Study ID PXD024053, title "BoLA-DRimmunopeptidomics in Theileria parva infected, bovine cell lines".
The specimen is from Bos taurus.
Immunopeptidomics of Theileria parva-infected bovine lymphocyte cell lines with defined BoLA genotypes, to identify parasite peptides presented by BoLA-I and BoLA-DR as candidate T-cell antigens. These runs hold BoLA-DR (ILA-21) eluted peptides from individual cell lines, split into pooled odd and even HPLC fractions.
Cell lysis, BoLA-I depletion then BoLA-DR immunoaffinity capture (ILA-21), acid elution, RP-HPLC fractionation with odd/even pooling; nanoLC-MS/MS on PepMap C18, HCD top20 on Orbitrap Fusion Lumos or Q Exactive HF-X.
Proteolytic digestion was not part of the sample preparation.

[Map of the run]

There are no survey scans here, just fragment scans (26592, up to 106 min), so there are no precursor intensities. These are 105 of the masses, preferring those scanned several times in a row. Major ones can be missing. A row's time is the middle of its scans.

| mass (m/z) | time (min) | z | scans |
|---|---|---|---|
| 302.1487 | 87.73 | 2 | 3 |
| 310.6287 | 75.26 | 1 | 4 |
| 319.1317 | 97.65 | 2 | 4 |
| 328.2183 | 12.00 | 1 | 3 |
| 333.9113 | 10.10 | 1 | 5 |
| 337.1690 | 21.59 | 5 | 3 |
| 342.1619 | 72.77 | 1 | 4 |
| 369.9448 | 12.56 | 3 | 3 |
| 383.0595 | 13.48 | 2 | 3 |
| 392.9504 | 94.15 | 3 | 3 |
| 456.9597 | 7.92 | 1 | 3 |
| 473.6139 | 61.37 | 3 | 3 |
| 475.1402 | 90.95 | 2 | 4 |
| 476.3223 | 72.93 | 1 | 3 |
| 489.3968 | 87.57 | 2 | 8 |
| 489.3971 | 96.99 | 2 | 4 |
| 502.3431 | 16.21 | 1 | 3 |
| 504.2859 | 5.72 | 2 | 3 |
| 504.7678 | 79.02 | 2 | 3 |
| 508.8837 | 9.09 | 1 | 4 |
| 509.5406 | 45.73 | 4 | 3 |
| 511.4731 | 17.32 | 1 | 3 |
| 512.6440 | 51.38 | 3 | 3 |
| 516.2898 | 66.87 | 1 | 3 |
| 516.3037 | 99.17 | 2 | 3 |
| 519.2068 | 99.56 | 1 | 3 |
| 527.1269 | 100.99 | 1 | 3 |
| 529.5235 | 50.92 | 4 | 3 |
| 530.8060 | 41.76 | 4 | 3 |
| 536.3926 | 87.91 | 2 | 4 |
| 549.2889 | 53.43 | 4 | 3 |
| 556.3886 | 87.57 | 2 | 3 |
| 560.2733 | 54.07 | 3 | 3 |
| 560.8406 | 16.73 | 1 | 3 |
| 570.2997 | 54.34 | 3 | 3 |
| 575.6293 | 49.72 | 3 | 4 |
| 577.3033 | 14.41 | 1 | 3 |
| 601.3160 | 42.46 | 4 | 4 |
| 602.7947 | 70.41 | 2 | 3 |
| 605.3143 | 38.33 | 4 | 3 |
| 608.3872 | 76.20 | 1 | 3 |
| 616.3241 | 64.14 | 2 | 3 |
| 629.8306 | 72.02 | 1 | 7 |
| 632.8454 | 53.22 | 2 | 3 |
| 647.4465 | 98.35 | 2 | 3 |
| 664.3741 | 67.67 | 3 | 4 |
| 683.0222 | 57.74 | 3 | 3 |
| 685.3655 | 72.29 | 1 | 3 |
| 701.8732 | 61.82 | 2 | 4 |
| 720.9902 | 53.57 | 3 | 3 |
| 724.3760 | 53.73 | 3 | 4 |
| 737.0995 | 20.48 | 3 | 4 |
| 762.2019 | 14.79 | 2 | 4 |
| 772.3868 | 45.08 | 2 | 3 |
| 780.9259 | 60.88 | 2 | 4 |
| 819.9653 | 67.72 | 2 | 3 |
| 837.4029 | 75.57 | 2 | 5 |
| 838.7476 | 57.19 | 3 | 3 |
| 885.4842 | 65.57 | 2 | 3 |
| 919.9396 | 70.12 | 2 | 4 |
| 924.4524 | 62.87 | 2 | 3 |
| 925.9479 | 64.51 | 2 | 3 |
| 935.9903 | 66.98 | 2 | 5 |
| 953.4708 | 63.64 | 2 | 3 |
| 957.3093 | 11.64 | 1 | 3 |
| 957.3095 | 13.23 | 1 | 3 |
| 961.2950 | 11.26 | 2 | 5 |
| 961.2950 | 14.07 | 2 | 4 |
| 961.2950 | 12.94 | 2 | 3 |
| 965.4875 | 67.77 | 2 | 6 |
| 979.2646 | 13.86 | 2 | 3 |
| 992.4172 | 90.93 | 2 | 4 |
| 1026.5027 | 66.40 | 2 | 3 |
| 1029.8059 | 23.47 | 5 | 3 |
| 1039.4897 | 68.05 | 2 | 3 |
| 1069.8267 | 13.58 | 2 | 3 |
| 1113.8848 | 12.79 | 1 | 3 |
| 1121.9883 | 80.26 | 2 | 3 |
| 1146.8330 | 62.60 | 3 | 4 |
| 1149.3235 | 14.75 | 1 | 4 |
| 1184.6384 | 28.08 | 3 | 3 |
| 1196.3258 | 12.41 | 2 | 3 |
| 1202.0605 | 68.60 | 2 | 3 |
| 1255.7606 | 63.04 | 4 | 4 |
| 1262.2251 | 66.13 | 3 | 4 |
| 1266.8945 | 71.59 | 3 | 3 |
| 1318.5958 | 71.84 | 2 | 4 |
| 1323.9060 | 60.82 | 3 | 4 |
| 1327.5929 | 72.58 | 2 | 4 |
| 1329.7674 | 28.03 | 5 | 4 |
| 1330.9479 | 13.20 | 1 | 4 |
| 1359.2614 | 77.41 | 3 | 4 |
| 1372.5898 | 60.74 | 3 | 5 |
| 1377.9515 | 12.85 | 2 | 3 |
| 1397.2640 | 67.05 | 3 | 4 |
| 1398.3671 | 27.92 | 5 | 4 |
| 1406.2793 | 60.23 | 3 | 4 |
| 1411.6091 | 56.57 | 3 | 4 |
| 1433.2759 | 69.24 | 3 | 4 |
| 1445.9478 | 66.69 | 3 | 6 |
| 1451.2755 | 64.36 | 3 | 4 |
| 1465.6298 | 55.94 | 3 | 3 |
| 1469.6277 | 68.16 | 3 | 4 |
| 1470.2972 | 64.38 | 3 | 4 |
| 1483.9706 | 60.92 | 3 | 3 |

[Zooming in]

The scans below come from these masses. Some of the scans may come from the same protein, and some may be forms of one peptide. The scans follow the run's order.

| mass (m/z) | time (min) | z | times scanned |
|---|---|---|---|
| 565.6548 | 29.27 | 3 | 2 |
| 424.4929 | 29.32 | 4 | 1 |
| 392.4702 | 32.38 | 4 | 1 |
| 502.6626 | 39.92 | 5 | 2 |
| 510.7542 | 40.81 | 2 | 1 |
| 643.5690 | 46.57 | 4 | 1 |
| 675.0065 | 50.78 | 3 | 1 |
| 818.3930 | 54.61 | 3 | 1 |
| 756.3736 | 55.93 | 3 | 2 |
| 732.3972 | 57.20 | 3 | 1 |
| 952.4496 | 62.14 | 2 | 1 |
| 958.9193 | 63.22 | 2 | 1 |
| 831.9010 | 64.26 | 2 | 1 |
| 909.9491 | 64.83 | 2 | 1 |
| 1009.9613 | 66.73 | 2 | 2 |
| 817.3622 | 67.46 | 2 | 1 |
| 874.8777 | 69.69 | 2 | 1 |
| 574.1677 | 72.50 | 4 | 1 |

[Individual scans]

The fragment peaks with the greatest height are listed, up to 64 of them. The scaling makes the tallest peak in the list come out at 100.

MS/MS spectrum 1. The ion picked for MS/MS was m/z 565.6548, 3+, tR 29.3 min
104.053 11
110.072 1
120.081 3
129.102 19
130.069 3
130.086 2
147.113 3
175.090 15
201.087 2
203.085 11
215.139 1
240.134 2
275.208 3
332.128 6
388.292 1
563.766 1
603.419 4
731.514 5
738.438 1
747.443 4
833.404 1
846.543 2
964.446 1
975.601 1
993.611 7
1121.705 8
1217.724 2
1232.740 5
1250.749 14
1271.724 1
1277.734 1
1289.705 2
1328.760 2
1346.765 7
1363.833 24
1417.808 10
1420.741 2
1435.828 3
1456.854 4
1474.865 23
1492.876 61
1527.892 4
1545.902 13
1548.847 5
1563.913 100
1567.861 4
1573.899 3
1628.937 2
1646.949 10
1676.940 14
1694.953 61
Ion assignments: 147.113 y1 +K, 275.208 y2 +K, 388.292 y3 +L, 603.419 y5 +SK, 731.514 y6 +K, 846.543 y7 +D, 993.611 y8 +F, 1121.705 y9 +K, 1250.749 y10 +E, 1363.833 y11 +I, 1492.876 y12 +E, 1563.913 y13 +A, 203.085 b2 +MA, 332.128 b3 +E, 964.446 b8, 1420.741 b12, 1548.847 b13 +K, 129.102 y1-H2O, 130.086 y1-NH3, 975.601 y8-H2O, 1232.740 y10-H2O, 1474.865 y12-H2O, 1545.902 y13-H2O, 175.090 a2, 1694.953 precursor, 201.087 internal-AE, 104.053 imm(M), 120.081 imm(F)
Peptide: MAEIEKFDKSKLKK - very high
From: Thymosin beta-4 (TMSB4, P62326)

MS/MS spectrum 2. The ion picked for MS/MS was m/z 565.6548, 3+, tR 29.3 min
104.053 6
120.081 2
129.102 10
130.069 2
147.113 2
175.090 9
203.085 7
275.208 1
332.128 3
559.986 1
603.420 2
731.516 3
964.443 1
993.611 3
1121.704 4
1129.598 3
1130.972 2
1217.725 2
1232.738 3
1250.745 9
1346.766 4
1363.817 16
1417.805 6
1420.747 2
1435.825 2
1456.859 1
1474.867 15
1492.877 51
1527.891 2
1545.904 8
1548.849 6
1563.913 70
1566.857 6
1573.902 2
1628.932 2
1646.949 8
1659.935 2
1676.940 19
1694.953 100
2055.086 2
The same precursor as scan 1 and at about the same time. Recurring here: scan 1's y2, y5, y6, y8, y9, y10, y12 and y13.
Ion assignments: 147.113 y1 +K, 275.208 y2 +K, 603.420 y5 +SKL, 731.516 y6 +K, 993.611 y8 +FD, 1121.704 y9 +K, 1250.745 y10 +E, 1492.877 y12 +EI, 1563.913 y13 +A, 203.085 b2 +MA, 332.128 b3 +E, 964.443 b8, 1420.747 b12, 1548.849 b13 +K, 129.102 y1-H2O, 1232.738 y10-H2O, 1474.867 y12-H2O, 1545.904 y13-H2O, 175.090 a2, 1694.953 precursor, 104.053 imm(M), 120.081 imm(F)
Peptide: MAEIEKFDKSKLKK - very high
From: Thymosin beta-4 (TMSB4, P62326)

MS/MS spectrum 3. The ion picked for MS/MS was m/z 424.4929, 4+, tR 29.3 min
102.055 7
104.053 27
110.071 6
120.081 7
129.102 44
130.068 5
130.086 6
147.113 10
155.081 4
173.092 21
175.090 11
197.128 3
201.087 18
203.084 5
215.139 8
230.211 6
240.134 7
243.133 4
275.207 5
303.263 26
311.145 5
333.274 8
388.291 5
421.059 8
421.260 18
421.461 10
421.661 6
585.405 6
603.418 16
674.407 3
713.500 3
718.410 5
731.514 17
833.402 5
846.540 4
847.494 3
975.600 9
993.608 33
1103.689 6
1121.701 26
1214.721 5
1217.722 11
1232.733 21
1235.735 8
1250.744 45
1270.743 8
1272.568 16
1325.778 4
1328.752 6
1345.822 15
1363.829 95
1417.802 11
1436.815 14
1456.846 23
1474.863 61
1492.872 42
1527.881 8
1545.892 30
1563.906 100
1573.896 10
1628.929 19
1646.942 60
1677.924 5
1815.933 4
The same neutral mass as scan 1, at another charge and at about the same time. Recurring here: that scan's y6, y7, y8, y9, y10, y11, y12 and y13.
Ion assignments: 147.113 y1 +K, 275.207 y2 +K, 388.291 y3 +L, 603.418 y5 +SK, 731.514 y6 +K, 846.540 y7 +D, 993.608 y8 +F, 1121.701 y9 +K, 1250.744 y10 +E, 1363.829 y11 +I, 1492.872 y12 +E, 1563.906 y13 +A, 203.084 b2 +MA, 129.102 y1-H2O, 130.086 y1-NH3, 585.405 y5-H2O, 713.500 y6-H2O, 975.600 y8-H2O, 1103.689 y9-H2O, 1232.733 y10-H2O, 1345.822 y11-H2O, 1474.863 y12-H2O, 1545.892 y13-H2O, 175.090 a2, 173.092 internal-AE-CO, 201.087 internal-AE, 215.139 internal-EI-CO, 243.133 internal-EI, 102.055 imm(E), 104.053 imm(M), 120.081 imm(F)
Peptide: MAEIEKFDKSKLKK - very high
From: Thymosin beta-4 (TMSB4, P62326)

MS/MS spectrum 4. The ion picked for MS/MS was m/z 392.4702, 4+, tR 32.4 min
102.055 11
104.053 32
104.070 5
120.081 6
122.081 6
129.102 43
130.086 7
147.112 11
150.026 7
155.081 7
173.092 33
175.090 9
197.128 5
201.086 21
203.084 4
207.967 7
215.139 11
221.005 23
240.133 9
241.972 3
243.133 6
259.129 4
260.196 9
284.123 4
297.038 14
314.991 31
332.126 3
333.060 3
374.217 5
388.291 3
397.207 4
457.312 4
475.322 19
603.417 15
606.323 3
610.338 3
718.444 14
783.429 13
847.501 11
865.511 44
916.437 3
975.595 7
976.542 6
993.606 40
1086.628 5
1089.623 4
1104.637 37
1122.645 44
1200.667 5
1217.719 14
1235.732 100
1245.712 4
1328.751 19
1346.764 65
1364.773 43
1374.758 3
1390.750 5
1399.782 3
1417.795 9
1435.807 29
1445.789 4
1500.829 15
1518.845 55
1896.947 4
Compared with scan 3, the neutral mass is about 128.09 Da lighter. Shared peaks include scan 3's b2 and y1. Moved by the same mass: that scan's y3 to 260.196 (y2 here), y5 to 475.322 (y4 here), y6 to 603.417 (y5 here), y7 to 718.444 (y6 here), y8 to 865.511 (y7 here).
Ion assignments: 147.112 y1 +K, 260.196 y2 +L, 388.291 y3 +K, 475.322 y4 +S, 603.417 y5 +K, 718.444 y6 +D, 865.511 y7 +F, 993.606 y8 +K, 1122.645 y9 +E, 1235.732 y10 +I, 1364.773 y11 +E, 1435.807 y12 +A, 203.084 b2 +MA, 332.126 b3 +E, 129.102 y1-H2O, 130.086 y1-NH3, 457.312 y4-H2O, 847.501 y7-H2O, 975.595 y8-H2O, 1104.637 y9-H2O, 1217.719 y10-H2O, 1346.764 y11-H2O, 1417.795 y12-H2O, 175.090 a2, 173.092 internal-AE-CO, 201.086 internal-AE, 215.139 internal-EI-CO, 243.133 internal-EI, 102.055 imm(E), 104.053 imm(M), 120.081 imm(F)
Peptide: MAEIEKFDKSKLK - very high
From: Thymosin beta-4 (TMSB4, P62326)

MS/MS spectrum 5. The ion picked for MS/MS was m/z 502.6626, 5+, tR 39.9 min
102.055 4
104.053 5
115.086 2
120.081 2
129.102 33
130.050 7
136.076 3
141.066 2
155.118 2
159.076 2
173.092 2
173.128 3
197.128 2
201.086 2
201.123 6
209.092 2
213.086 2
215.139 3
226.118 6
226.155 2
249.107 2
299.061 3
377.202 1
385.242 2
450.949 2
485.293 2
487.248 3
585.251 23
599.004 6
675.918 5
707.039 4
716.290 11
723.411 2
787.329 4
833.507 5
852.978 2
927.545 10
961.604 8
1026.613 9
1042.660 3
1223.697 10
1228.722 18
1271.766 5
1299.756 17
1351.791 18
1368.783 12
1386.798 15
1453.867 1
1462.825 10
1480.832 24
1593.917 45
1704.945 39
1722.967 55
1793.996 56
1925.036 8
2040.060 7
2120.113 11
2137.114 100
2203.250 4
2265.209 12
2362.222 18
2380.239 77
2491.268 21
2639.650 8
Ion assignments: 249.107 y2 +TE, 377.202 y3 +K, 833.507 y7, 961.604 y8 +K, 1223.697 y10 +FD, 1351.791 y11 +K, 1480.832 y12 +E, 1593.917 y13 +I, 1722.967 y14 +E, 1793.996 y15 +A, 1925.036 y16 +M, 2040.060 y17 +D, 2137.114 y18 +P, 2265.209 y19 +K, 2380.239 y20 +D, 130.050 b1 +[+42.0106]-S, 585.251 b5, 716.290 b6 +M, 787.329 b7 +A, 2362.222 b20, 1462.825 y12-H2O, 1704.945 y14-H2O, 852.978 y14-H2O++, 102.055 a1, 173.092 internal-AE-CO, 201.086 internal-AE, 213.086 internal-PD, 226.155 internal-KP, 104.053 imm(M), 120.081 imm(F)
Peptide: [+42.0106]-SDKPDMAEIEKFDKSKLKKTE - very high
From: Thymosin beta-4 (TMSB4, P62326)

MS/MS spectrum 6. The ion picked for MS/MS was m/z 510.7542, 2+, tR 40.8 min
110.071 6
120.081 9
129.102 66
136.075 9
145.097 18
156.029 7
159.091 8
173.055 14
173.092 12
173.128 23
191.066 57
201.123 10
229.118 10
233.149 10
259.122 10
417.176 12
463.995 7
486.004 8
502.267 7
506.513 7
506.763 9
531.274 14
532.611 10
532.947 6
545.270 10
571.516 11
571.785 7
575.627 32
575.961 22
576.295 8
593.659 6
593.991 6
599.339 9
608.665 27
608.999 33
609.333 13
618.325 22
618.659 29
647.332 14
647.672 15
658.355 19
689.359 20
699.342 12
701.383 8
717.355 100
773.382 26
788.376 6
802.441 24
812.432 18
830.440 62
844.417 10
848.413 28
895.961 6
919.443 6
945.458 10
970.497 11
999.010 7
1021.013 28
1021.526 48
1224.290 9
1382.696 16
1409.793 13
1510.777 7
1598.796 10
Ion assignments: no assignments
Peptide: no confident match

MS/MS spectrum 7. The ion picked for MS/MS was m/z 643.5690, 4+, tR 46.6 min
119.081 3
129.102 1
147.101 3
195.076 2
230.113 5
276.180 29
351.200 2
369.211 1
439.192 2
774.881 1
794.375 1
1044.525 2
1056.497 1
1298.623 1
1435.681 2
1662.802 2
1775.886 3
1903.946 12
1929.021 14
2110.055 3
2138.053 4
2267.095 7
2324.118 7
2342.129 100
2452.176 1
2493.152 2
Ion assignments: 439.192 y4, 794.375 y7 +NLQ, 1044.525 y9 +HL, 2342.129 y21, 230.113 b2 +TQ, 2324.118 y21-H2O, 2452.176 y22-H2O
Peptide: TQPGREEGTSLELEHLNLQPHEG - low
From: SLC3A2 protein (SLC3A2, Q08DL0), if the peptide is right

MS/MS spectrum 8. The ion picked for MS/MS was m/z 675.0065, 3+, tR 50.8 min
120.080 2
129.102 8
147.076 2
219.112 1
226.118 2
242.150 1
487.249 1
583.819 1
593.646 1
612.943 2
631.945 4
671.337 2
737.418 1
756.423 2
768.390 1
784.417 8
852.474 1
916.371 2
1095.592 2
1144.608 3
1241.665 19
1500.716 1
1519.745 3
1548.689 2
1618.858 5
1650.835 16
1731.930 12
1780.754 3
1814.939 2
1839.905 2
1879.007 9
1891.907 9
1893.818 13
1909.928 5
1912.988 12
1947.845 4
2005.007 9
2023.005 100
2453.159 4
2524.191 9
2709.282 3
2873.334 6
Ion assignments: 737.418 y6, 1650.835 y14, 593.646 y15+++ +K, 916.371 b8, 1548.689 b13, 1891.907 b16 +KSK, 768.390 y13-H2O++, 2023.005 precursor, 120.080 imm(F)
Peptide: [+42.0106]-SDKPDMAEIEKFDKSKL - high
From: Thymosin beta-4 (TMSB4, P62326)
Likely also present: IQDKEGIPPDQQRLIFAG [z=3] - 147.076 y2, 242.150 b2, 671.337 b6, 784.417 b7, 1144.608 y10, 1241.665 y11, 1618.858 b14, 1731.930 b15, 1879.007 b16

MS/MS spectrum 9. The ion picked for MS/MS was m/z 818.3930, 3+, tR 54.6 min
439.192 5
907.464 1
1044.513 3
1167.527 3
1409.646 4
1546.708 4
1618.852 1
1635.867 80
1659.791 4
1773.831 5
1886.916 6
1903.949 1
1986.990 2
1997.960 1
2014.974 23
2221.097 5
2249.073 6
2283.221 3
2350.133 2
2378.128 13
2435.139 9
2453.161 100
Ion assignments: 439.192 y4, 907.464 y8, 1044.513 y9 +H, 1167.527 b11, 1409.646 b13 +LE, 1546.708 b14 +H, 1659.791 b15 +L, 1773.831 b16 +N, 1886.916 b17 +L, 2014.974 b18 +Q, 2249.073 b20 +PH, 2378.128 b21 +E, 1997.960 b18-NH3, 1986.990 a18, 2221.097 a20, 2350.133 a21, 2453.161 precursor
Peptide: [-17.0265]-QPGREEGTSLELEHLNLQPHEG - high
From: SLC3A2 protein (SLC3A2, Q08DL0)

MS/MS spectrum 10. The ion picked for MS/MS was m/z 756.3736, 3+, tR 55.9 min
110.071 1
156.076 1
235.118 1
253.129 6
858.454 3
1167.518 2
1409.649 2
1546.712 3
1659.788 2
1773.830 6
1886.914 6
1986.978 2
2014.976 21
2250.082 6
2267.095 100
Relative to scan 9, this peptide measures about 186.06 Da lighter. Recurring here: that scan's b11, b13, b14, b15, b16, b17 and b18. Shifted by that mass: that scan's y4 to 253.129 (y2 here), y9 to 858.454 (y7 here).
Ion assignments: 156.076 y1 +H, 253.129 y2 +P, 858.454 y7, 1167.518 b11, 1409.649 b13 +LE, 1546.712 b14 +H, 1659.788 b15 +L, 1773.830 b16 +N, 1886.914 b17 +L, 2014.976 b18 +Q, 235.118 y2-H2O, 1986.978 a18, 2267.095 precursor, 110.071 imm(H)
Peptide: [-17.0265]-QPGREEGTSLELEHLNLQPH - high
From: SLC3A2 protein (SLC3A2, Q08DL0)

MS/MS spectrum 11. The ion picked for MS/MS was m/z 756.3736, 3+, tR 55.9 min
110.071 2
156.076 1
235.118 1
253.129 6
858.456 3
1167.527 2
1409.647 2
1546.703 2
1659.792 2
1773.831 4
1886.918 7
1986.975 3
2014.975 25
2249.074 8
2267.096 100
Same precursor as scan 10 and at about the same time. Shared peaks include that scan's b14, b15, b16, b17, b18, y1, y2 and y7.
Ion assignments: 156.076 y1 +H, 253.129 y2 +P, 858.456 y7, 1167.527 b11, 1409.647 b13 +LE, 1546.703 b14 +H, 1659.792 b15 +L, 1773.831 b16 +N, 1886.918 b17 +L, 2014.975 b18 +Q, 235.118 y2-H2O, 1986.975 a18, 2267.096 precursor, 110.071 imm(H)
Peptide: [-17.0265]-QPGREEGTSLELEHLNLQPH - high
From: SLC3A2 protein (SLC3A2, Q08DL0)

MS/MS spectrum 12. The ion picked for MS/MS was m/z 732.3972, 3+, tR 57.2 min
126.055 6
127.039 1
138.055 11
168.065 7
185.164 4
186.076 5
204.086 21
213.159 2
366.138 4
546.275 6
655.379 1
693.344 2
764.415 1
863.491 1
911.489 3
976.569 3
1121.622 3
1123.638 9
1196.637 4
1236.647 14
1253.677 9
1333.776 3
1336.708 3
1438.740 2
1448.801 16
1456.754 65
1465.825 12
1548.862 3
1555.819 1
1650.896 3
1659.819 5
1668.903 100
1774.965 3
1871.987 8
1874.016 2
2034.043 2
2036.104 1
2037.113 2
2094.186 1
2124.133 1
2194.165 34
Ion assignments: no assignments
Peptide: not identified

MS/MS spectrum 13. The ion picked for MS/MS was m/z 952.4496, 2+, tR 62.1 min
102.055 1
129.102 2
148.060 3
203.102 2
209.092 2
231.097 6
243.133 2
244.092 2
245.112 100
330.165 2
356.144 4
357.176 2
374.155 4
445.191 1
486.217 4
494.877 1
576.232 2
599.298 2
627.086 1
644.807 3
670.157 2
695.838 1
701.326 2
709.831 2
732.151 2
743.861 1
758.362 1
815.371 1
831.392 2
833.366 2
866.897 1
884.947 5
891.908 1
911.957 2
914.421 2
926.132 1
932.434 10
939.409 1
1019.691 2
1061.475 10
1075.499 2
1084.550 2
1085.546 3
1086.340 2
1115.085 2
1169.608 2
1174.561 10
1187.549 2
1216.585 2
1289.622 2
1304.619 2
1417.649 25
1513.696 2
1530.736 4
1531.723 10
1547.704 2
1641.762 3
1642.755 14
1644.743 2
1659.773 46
Ion assignments: 148.060 y1 +E, 245.112 y2 +P, 374.155 y3 +E, 231.097 b2 +TE, 330.165 b3 +V, 445.191 b4 +D, 576.232 b5 +M, 833.366 b7 +KE, 932.434 b8 +V, 1061.475 b9 +E, 1174.561 b10 +L, 644.807 b11++ +N, 1417.649 b12 +E, 1530.736 b13 +L, 1659.773 b14 +E, 356.144 y3-H2O, 914.421 b8-H2O, 1513.696 b13-NH3, 1641.762 b14-H2O, 1642.755 b14-NH3, 203.102 a2, 243.133 internal-EL, 244.092 internal-NE, 357.176 internal-ELN, 486.217 internal-ELNE, 102.055 imm(E)
Peptide: TEVDMKEVELNELEPE - very high
From: SLC3A2 protein (SLC3A2, Q08DL0)

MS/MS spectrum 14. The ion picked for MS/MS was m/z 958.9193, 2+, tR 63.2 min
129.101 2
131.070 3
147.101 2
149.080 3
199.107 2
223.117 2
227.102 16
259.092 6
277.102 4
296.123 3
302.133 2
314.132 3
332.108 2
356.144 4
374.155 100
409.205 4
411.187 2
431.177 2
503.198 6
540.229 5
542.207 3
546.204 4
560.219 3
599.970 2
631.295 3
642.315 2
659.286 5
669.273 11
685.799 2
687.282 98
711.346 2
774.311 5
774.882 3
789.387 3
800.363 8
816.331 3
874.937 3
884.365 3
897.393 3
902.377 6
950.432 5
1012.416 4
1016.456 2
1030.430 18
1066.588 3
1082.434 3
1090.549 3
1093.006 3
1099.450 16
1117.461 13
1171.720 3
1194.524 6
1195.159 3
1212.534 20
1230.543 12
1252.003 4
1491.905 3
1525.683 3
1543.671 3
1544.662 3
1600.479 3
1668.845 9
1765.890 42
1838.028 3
Ion assignments: 277.102 y2 +EE, 374.155 y3 +P, 503.198 y4 +E, 687.282 y6 +PS, 800.363 y7 +L, 302.133 b3 +DVS, 431.177 b4 +E, 546.204 b5 +D, 659.286 b6 +L, 774.311 b7 +D, 902.377 b8 +Q, 1030.430 b9 +Q, 1117.461 b10 +S, 1230.543 b11 +L, 1543.671 b14 +PSE, 259.092 y2-H2O, 356.144 y3-H2O, 669.273 y6-H2O, 884.365 b8-H2O, 1012.416 b9-H2O, 1099.450 b10-H2O, 1212.534 b11-H2O, 631.295 a6, 199.107 internal-EP-CO, 227.102 internal-EP, 296.123 internal-PSE-H2O, 314.132 internal-PSE, 332.108 internal-SED, 411.187 internal-PSEP, 540.229 internal-PSEPE, 1544.662 b14 13C
Peptide: DVSEDLDQQSLPSEPEE - very high
From: Reticulophagy regulator family member 2 (RETREG2, F1MUR7)

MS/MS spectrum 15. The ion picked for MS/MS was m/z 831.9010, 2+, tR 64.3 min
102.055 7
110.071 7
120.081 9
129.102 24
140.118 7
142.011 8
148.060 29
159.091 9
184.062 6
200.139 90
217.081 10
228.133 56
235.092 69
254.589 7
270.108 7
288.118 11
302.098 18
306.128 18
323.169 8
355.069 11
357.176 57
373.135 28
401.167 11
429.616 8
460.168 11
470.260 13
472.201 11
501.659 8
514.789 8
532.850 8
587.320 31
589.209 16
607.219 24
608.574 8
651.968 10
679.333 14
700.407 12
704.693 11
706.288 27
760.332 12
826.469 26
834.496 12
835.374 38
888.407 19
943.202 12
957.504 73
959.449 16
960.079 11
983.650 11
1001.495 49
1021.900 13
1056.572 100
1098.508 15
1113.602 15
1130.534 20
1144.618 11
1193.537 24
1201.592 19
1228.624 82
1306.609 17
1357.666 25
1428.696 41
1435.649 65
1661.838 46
Ion assignments: 148.060 y1 +E, 235.092 y2 +S, 306.128 y3 +A, 607.219 y6 +GDE, 706.288 y7 +V, 1193.537 y11, 1306.609 y12 +I, 1435.649 y13 +E, 228.133 b2 +NI, 357.176 b3 +E, 470.260 b4 +I, 826.469 b7 +KDL, 957.504 b8 +M, 1056.572 b9 +V, 1113.602 b10 +G, 1228.624 b11 +D, 1357.666 b12 +E, 679.333 b12++, 1428.696 b13 +A, 217.081 y2-H2O, 288.118 y3-H2O, 589.209 y6-H2O, 200.139 a2, 302.098 internal-GDE, 373.135 internal-GDEA, 401.167 internal-VGDE, 102.055 imm(E)
Peptide: NIEIKDLMVGDEASE - very high
From: Actin-related protein 2 (ACTR2, A7MB62)

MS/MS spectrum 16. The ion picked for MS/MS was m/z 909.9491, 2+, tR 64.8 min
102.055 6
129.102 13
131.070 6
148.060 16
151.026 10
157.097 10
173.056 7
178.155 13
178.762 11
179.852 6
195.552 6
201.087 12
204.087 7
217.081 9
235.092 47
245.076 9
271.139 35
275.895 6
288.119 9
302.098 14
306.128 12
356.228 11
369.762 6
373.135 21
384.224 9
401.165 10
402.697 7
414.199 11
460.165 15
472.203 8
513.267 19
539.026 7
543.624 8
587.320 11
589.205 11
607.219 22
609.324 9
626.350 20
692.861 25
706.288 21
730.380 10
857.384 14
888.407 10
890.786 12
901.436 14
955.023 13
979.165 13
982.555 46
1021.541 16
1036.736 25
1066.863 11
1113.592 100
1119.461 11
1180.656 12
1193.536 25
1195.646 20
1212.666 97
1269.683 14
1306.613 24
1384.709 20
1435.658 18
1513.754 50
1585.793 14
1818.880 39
Compared with scan 15, this peptide measures about 156.10 Da heavier. The peaks in common include scan 15's y1, y2, y3, y6, y7, y11, y12 and y13. Moved by the same mass: scan 15's b2 to 384.224 (b4 here), b3 to 513.267 (b5 here), b4 to 626.350 (b6 here), b7 to 982.555 (b9 here), b8 to 1113.592 (b10 here).
Ion assignments: 148.060 y1 +E, 235.092 y2 +S, 306.128 y3 +A, 607.219 y6 +GDE, 706.288 y7 +V, 1193.536 y11, 1306.613 y12 +I, 1435.658 y13 +E, 157.097 b2 +VG, 271.139 b3 +N, 384.224 b4 +I, 513.267 b5 +E, 626.350 b6 +I, 982.555 b9 +KDL, 1113.592 b10 +M, 1212.666 b11 +V, 1269.683 b12 +G, 1384.709 b13 +D, 692.861 b13++, 1513.754 b14 +E, 217.081 y2-H2O, 288.119 y3-H2O, 589.205 y6-H2O, 609.324 b6-NH3, 1195.646 b11-NH3, 129.102 a2, 356.228 a4, 901.436 precursor-NH3++, 1818.880 precursor, 173.056 internal-GD, 201.087 internal-EA, 245.076 internal-DE, 302.098 internal-GDE, 373.135 internal-GDEA, 401.165 internal-VGDE, 414.199 internal-GNIE, 102.055 imm(E)
Peptide: VGNIEIKDLMVGDEASE - very high
From: Actin-related protein 2 (ACTR2, A7MB62)

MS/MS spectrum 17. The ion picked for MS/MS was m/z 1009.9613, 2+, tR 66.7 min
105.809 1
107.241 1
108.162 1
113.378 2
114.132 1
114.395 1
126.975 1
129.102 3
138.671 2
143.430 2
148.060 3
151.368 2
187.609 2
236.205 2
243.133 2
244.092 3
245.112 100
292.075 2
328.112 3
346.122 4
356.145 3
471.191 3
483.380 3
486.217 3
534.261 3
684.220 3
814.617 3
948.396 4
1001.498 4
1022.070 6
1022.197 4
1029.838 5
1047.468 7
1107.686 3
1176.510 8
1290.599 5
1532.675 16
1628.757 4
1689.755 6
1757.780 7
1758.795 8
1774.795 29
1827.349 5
Against scan 13, this peptide measures about 115.02 Da heavier. Recurring here: that scan's y1 and y2. Moved by the same mass: that scan's b2 to 346.122 (b3 here), b7 to 948.396 (b8 here), b8 to 1047.468 (b9 here), b9 to 1176.510 (b10 here), b12 to 1532.675 (b13 here).
Ion assignments: 148.060 y1 +E, 245.112 y2 +P, 346.122 b3 +DTE, 948.396 b8, 1047.468 b9 +V, 1176.510 b10 +E, 1532.675 b13 +LNE, 1774.795 b15 +LE, 356.145 y3-H2O, 328.112 b3-H2O, 1757.780 b15-NH3, 243.133 internal-EL, 244.092 internal-NE, 486.217 internal-ELNE, 1758.795 b15-NH3 13C
Peptide: DTEVDMKEVELNELEPE - high
From: SLC3A2 protein (SLC3A2, Q08DL0)

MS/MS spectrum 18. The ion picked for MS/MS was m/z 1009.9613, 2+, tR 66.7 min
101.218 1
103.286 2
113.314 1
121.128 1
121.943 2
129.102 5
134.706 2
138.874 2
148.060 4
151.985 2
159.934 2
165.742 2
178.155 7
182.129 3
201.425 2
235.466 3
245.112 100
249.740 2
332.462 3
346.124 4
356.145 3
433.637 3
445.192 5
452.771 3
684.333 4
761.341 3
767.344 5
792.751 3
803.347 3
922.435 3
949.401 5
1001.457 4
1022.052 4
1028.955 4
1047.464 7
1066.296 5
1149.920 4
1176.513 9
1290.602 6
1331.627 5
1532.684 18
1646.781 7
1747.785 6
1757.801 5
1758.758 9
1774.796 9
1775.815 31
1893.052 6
The same precursor as scan 17 and at about the same time. Recurring here: that scan's b3, b9, b10, b13, b15, y1 and y2.
Ion assignments: 148.060 y1 +E, 245.112 y2 +P, 346.124 b3 +DTE, 445.192 b4 +V, 1047.464 b9, 1176.513 b10 +E, 1532.684 b13 +LNE, 1774.796 b15 +LE, 356.145 y3-H2O, 1001.457 precursor-NH3++
Peptide: DTEVDMKEVELNELEPE - high
From: SLC3A2 protein (SLC3A2, Q08DL0)

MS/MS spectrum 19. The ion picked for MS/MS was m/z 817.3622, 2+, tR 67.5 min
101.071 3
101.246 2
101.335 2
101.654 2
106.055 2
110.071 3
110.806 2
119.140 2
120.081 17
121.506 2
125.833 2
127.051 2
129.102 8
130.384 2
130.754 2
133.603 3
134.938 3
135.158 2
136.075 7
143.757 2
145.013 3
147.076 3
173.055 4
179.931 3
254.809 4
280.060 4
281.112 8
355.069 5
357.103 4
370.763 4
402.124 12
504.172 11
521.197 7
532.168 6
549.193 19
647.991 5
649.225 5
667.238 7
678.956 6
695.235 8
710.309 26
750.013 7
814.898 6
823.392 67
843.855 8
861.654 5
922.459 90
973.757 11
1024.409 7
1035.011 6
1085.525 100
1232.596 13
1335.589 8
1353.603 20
Ion assignments: 281.112 y2 +FD, 710.309 y6, 823.392 y7 +I, 922.459 y8 +V, 1085.525 y9 +Y, 1232.596 y10 +F, 173.055 b2 +DG, 402.124 b4 +DN, 549.193 b5 +F, 1353.603 b12, 532.168 b5-NH3, 695.235 b6-NH3, 1335.589 b12-H2O, 521.197 a5, 120.081 imm(F), 136.075 imm(Y)
Peptide: DGDNFYVIDRGTFD - very high
From: cAMP-dependent protein kinase type II-beta regulatory subunit (PRKAR2B, P31322)

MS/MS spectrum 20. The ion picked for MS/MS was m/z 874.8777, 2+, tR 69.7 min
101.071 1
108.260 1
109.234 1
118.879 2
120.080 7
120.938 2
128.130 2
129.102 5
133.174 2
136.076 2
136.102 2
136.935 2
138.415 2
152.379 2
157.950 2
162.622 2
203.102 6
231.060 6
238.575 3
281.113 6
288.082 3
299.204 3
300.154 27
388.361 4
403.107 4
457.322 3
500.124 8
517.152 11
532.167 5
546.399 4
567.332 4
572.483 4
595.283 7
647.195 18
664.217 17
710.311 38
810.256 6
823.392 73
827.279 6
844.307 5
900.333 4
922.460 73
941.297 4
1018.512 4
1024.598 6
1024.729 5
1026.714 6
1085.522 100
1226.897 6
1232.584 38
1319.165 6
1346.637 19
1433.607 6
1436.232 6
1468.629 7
Compared with scan 19, the neutral mass is about 115.03 Da heavier. Recurring here: scan 19's y2, y6, y7, y8, y9 and y10. Moved by the same mass: scan 19's b2 to 288.082 (b3 here), b4 to 517.152 (b5 here), b5 to 664.217 (b6 here), b12 to 1468.629 (b13 here).
Ion assignments: 281.113 y2 +FD, 595.283 y5 +RGT, 710.311 y6 +D, 823.392 y7 +I, 922.460 y8 +V, 1085.522 y9 +Y, 1232.584 y10 +F, 1346.637 y11 +N, 231.060 b2 +DD, 288.082 b3 +G, 403.107 b4 +D, 517.152 b5 +N, 664.217 b6 +F, 827.279 b7 +Y, 1468.629 b13, 500.124 b5-NH3, 647.195 b6-NH3, 810.256 b7-NH3, 120.080 imm(F), 136.076 imm(Y)
Peptide: DDGDNFYVIDRGTFD - very high
From: cAMP-dependent protein kinase type II-beta regulatory subunit (PRKAR2B, P31322)

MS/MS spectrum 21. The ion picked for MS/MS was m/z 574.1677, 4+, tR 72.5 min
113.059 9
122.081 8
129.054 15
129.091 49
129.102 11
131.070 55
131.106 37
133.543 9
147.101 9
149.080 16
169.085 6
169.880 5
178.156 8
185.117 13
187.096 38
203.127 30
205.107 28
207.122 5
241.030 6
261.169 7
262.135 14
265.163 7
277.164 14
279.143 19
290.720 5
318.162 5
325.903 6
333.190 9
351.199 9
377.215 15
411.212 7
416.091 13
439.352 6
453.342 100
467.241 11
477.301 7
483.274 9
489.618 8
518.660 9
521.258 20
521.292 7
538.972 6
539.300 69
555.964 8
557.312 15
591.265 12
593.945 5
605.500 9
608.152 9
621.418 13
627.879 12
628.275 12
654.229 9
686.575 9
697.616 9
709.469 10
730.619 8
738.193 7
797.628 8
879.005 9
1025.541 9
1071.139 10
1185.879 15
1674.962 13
Ion assignments: no assignments
Peptide: no confident match

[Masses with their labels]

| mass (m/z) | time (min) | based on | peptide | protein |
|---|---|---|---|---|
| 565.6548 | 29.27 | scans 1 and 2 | MAEIEKFDKSKLKK | TMSB4 |
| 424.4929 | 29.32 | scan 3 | MAEIEKFDKSKLKK | TMSB4 |
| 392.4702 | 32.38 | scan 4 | MAEIEKFDKSKLK | TMSB4 |
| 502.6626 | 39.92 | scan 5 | [+42.0106]-SDKPDMAEIEKFDKSKLKKTE | TMSB4 |
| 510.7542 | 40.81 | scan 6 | not assigned | - |
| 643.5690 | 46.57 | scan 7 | TQPGREEGTSLELEHLNLQPHEG (uncertain) | SLC3A2, if the peptide is right |
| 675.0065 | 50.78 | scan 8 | [+42.0106]-SDKPDMAEIEKFDKSKL | TMSB4 |
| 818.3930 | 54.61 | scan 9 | [-17.0265]-QPGREEGTSLELEHLNLQPHEG | SLC3A2 |
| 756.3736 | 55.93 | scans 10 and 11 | [-17.0265]-QPGREEGTSLELEHLNLQPH | SLC3A2 |
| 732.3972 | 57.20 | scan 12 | not assigned | - |
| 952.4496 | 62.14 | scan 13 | TEVDMKEVELNELEPE | SLC3A2 |
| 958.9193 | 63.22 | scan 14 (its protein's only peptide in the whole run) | DVSEDLDQQSLPSEPEE | RETREG2 (rests on one peptide) |
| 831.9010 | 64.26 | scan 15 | NIEIKDLMVGDEASE | ACTR2 |
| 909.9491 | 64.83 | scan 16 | VGNIEIKDLMVGDEASE | ACTR2 |
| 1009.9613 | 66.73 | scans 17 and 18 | DTEVDMKEVELNELEPE | SLC3A2 |
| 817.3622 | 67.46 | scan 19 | DGDNFYVIDRGTFD | PRKAR2B |
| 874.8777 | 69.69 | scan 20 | DDGDNFYVIDRGTFD | PRKAR2B |
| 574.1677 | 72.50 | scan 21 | not assigned | - |

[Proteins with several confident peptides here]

- Scans 1, 2, 3, 4, 5 and 8: 4 peptides of Thymosin beta-4 (TMSB4, P62326). These scans cover residues 2-22 of its 44 residues.
- Scans 9, 10, 11, 13, 17 and 18: 4 peptides of SLC3A2 protein (SLC3A2, Q08DL0). These scans cover residues 43-59 and 542-563 of its 572 residues. Scan 7 may belong here too.
- Scans 15 and 16: 2 peptides of Actin-related protein 2 (ACTR2, A7MB62). These scans cover residues 47-63 of its 394 residues.
- Scans 19 and 20: 2 peptides of cAMP-dependent protein kinase type II-beta regulatory subunit (PRKAR2B, P31322). These scans cover residues 186-200 of its 418 residues.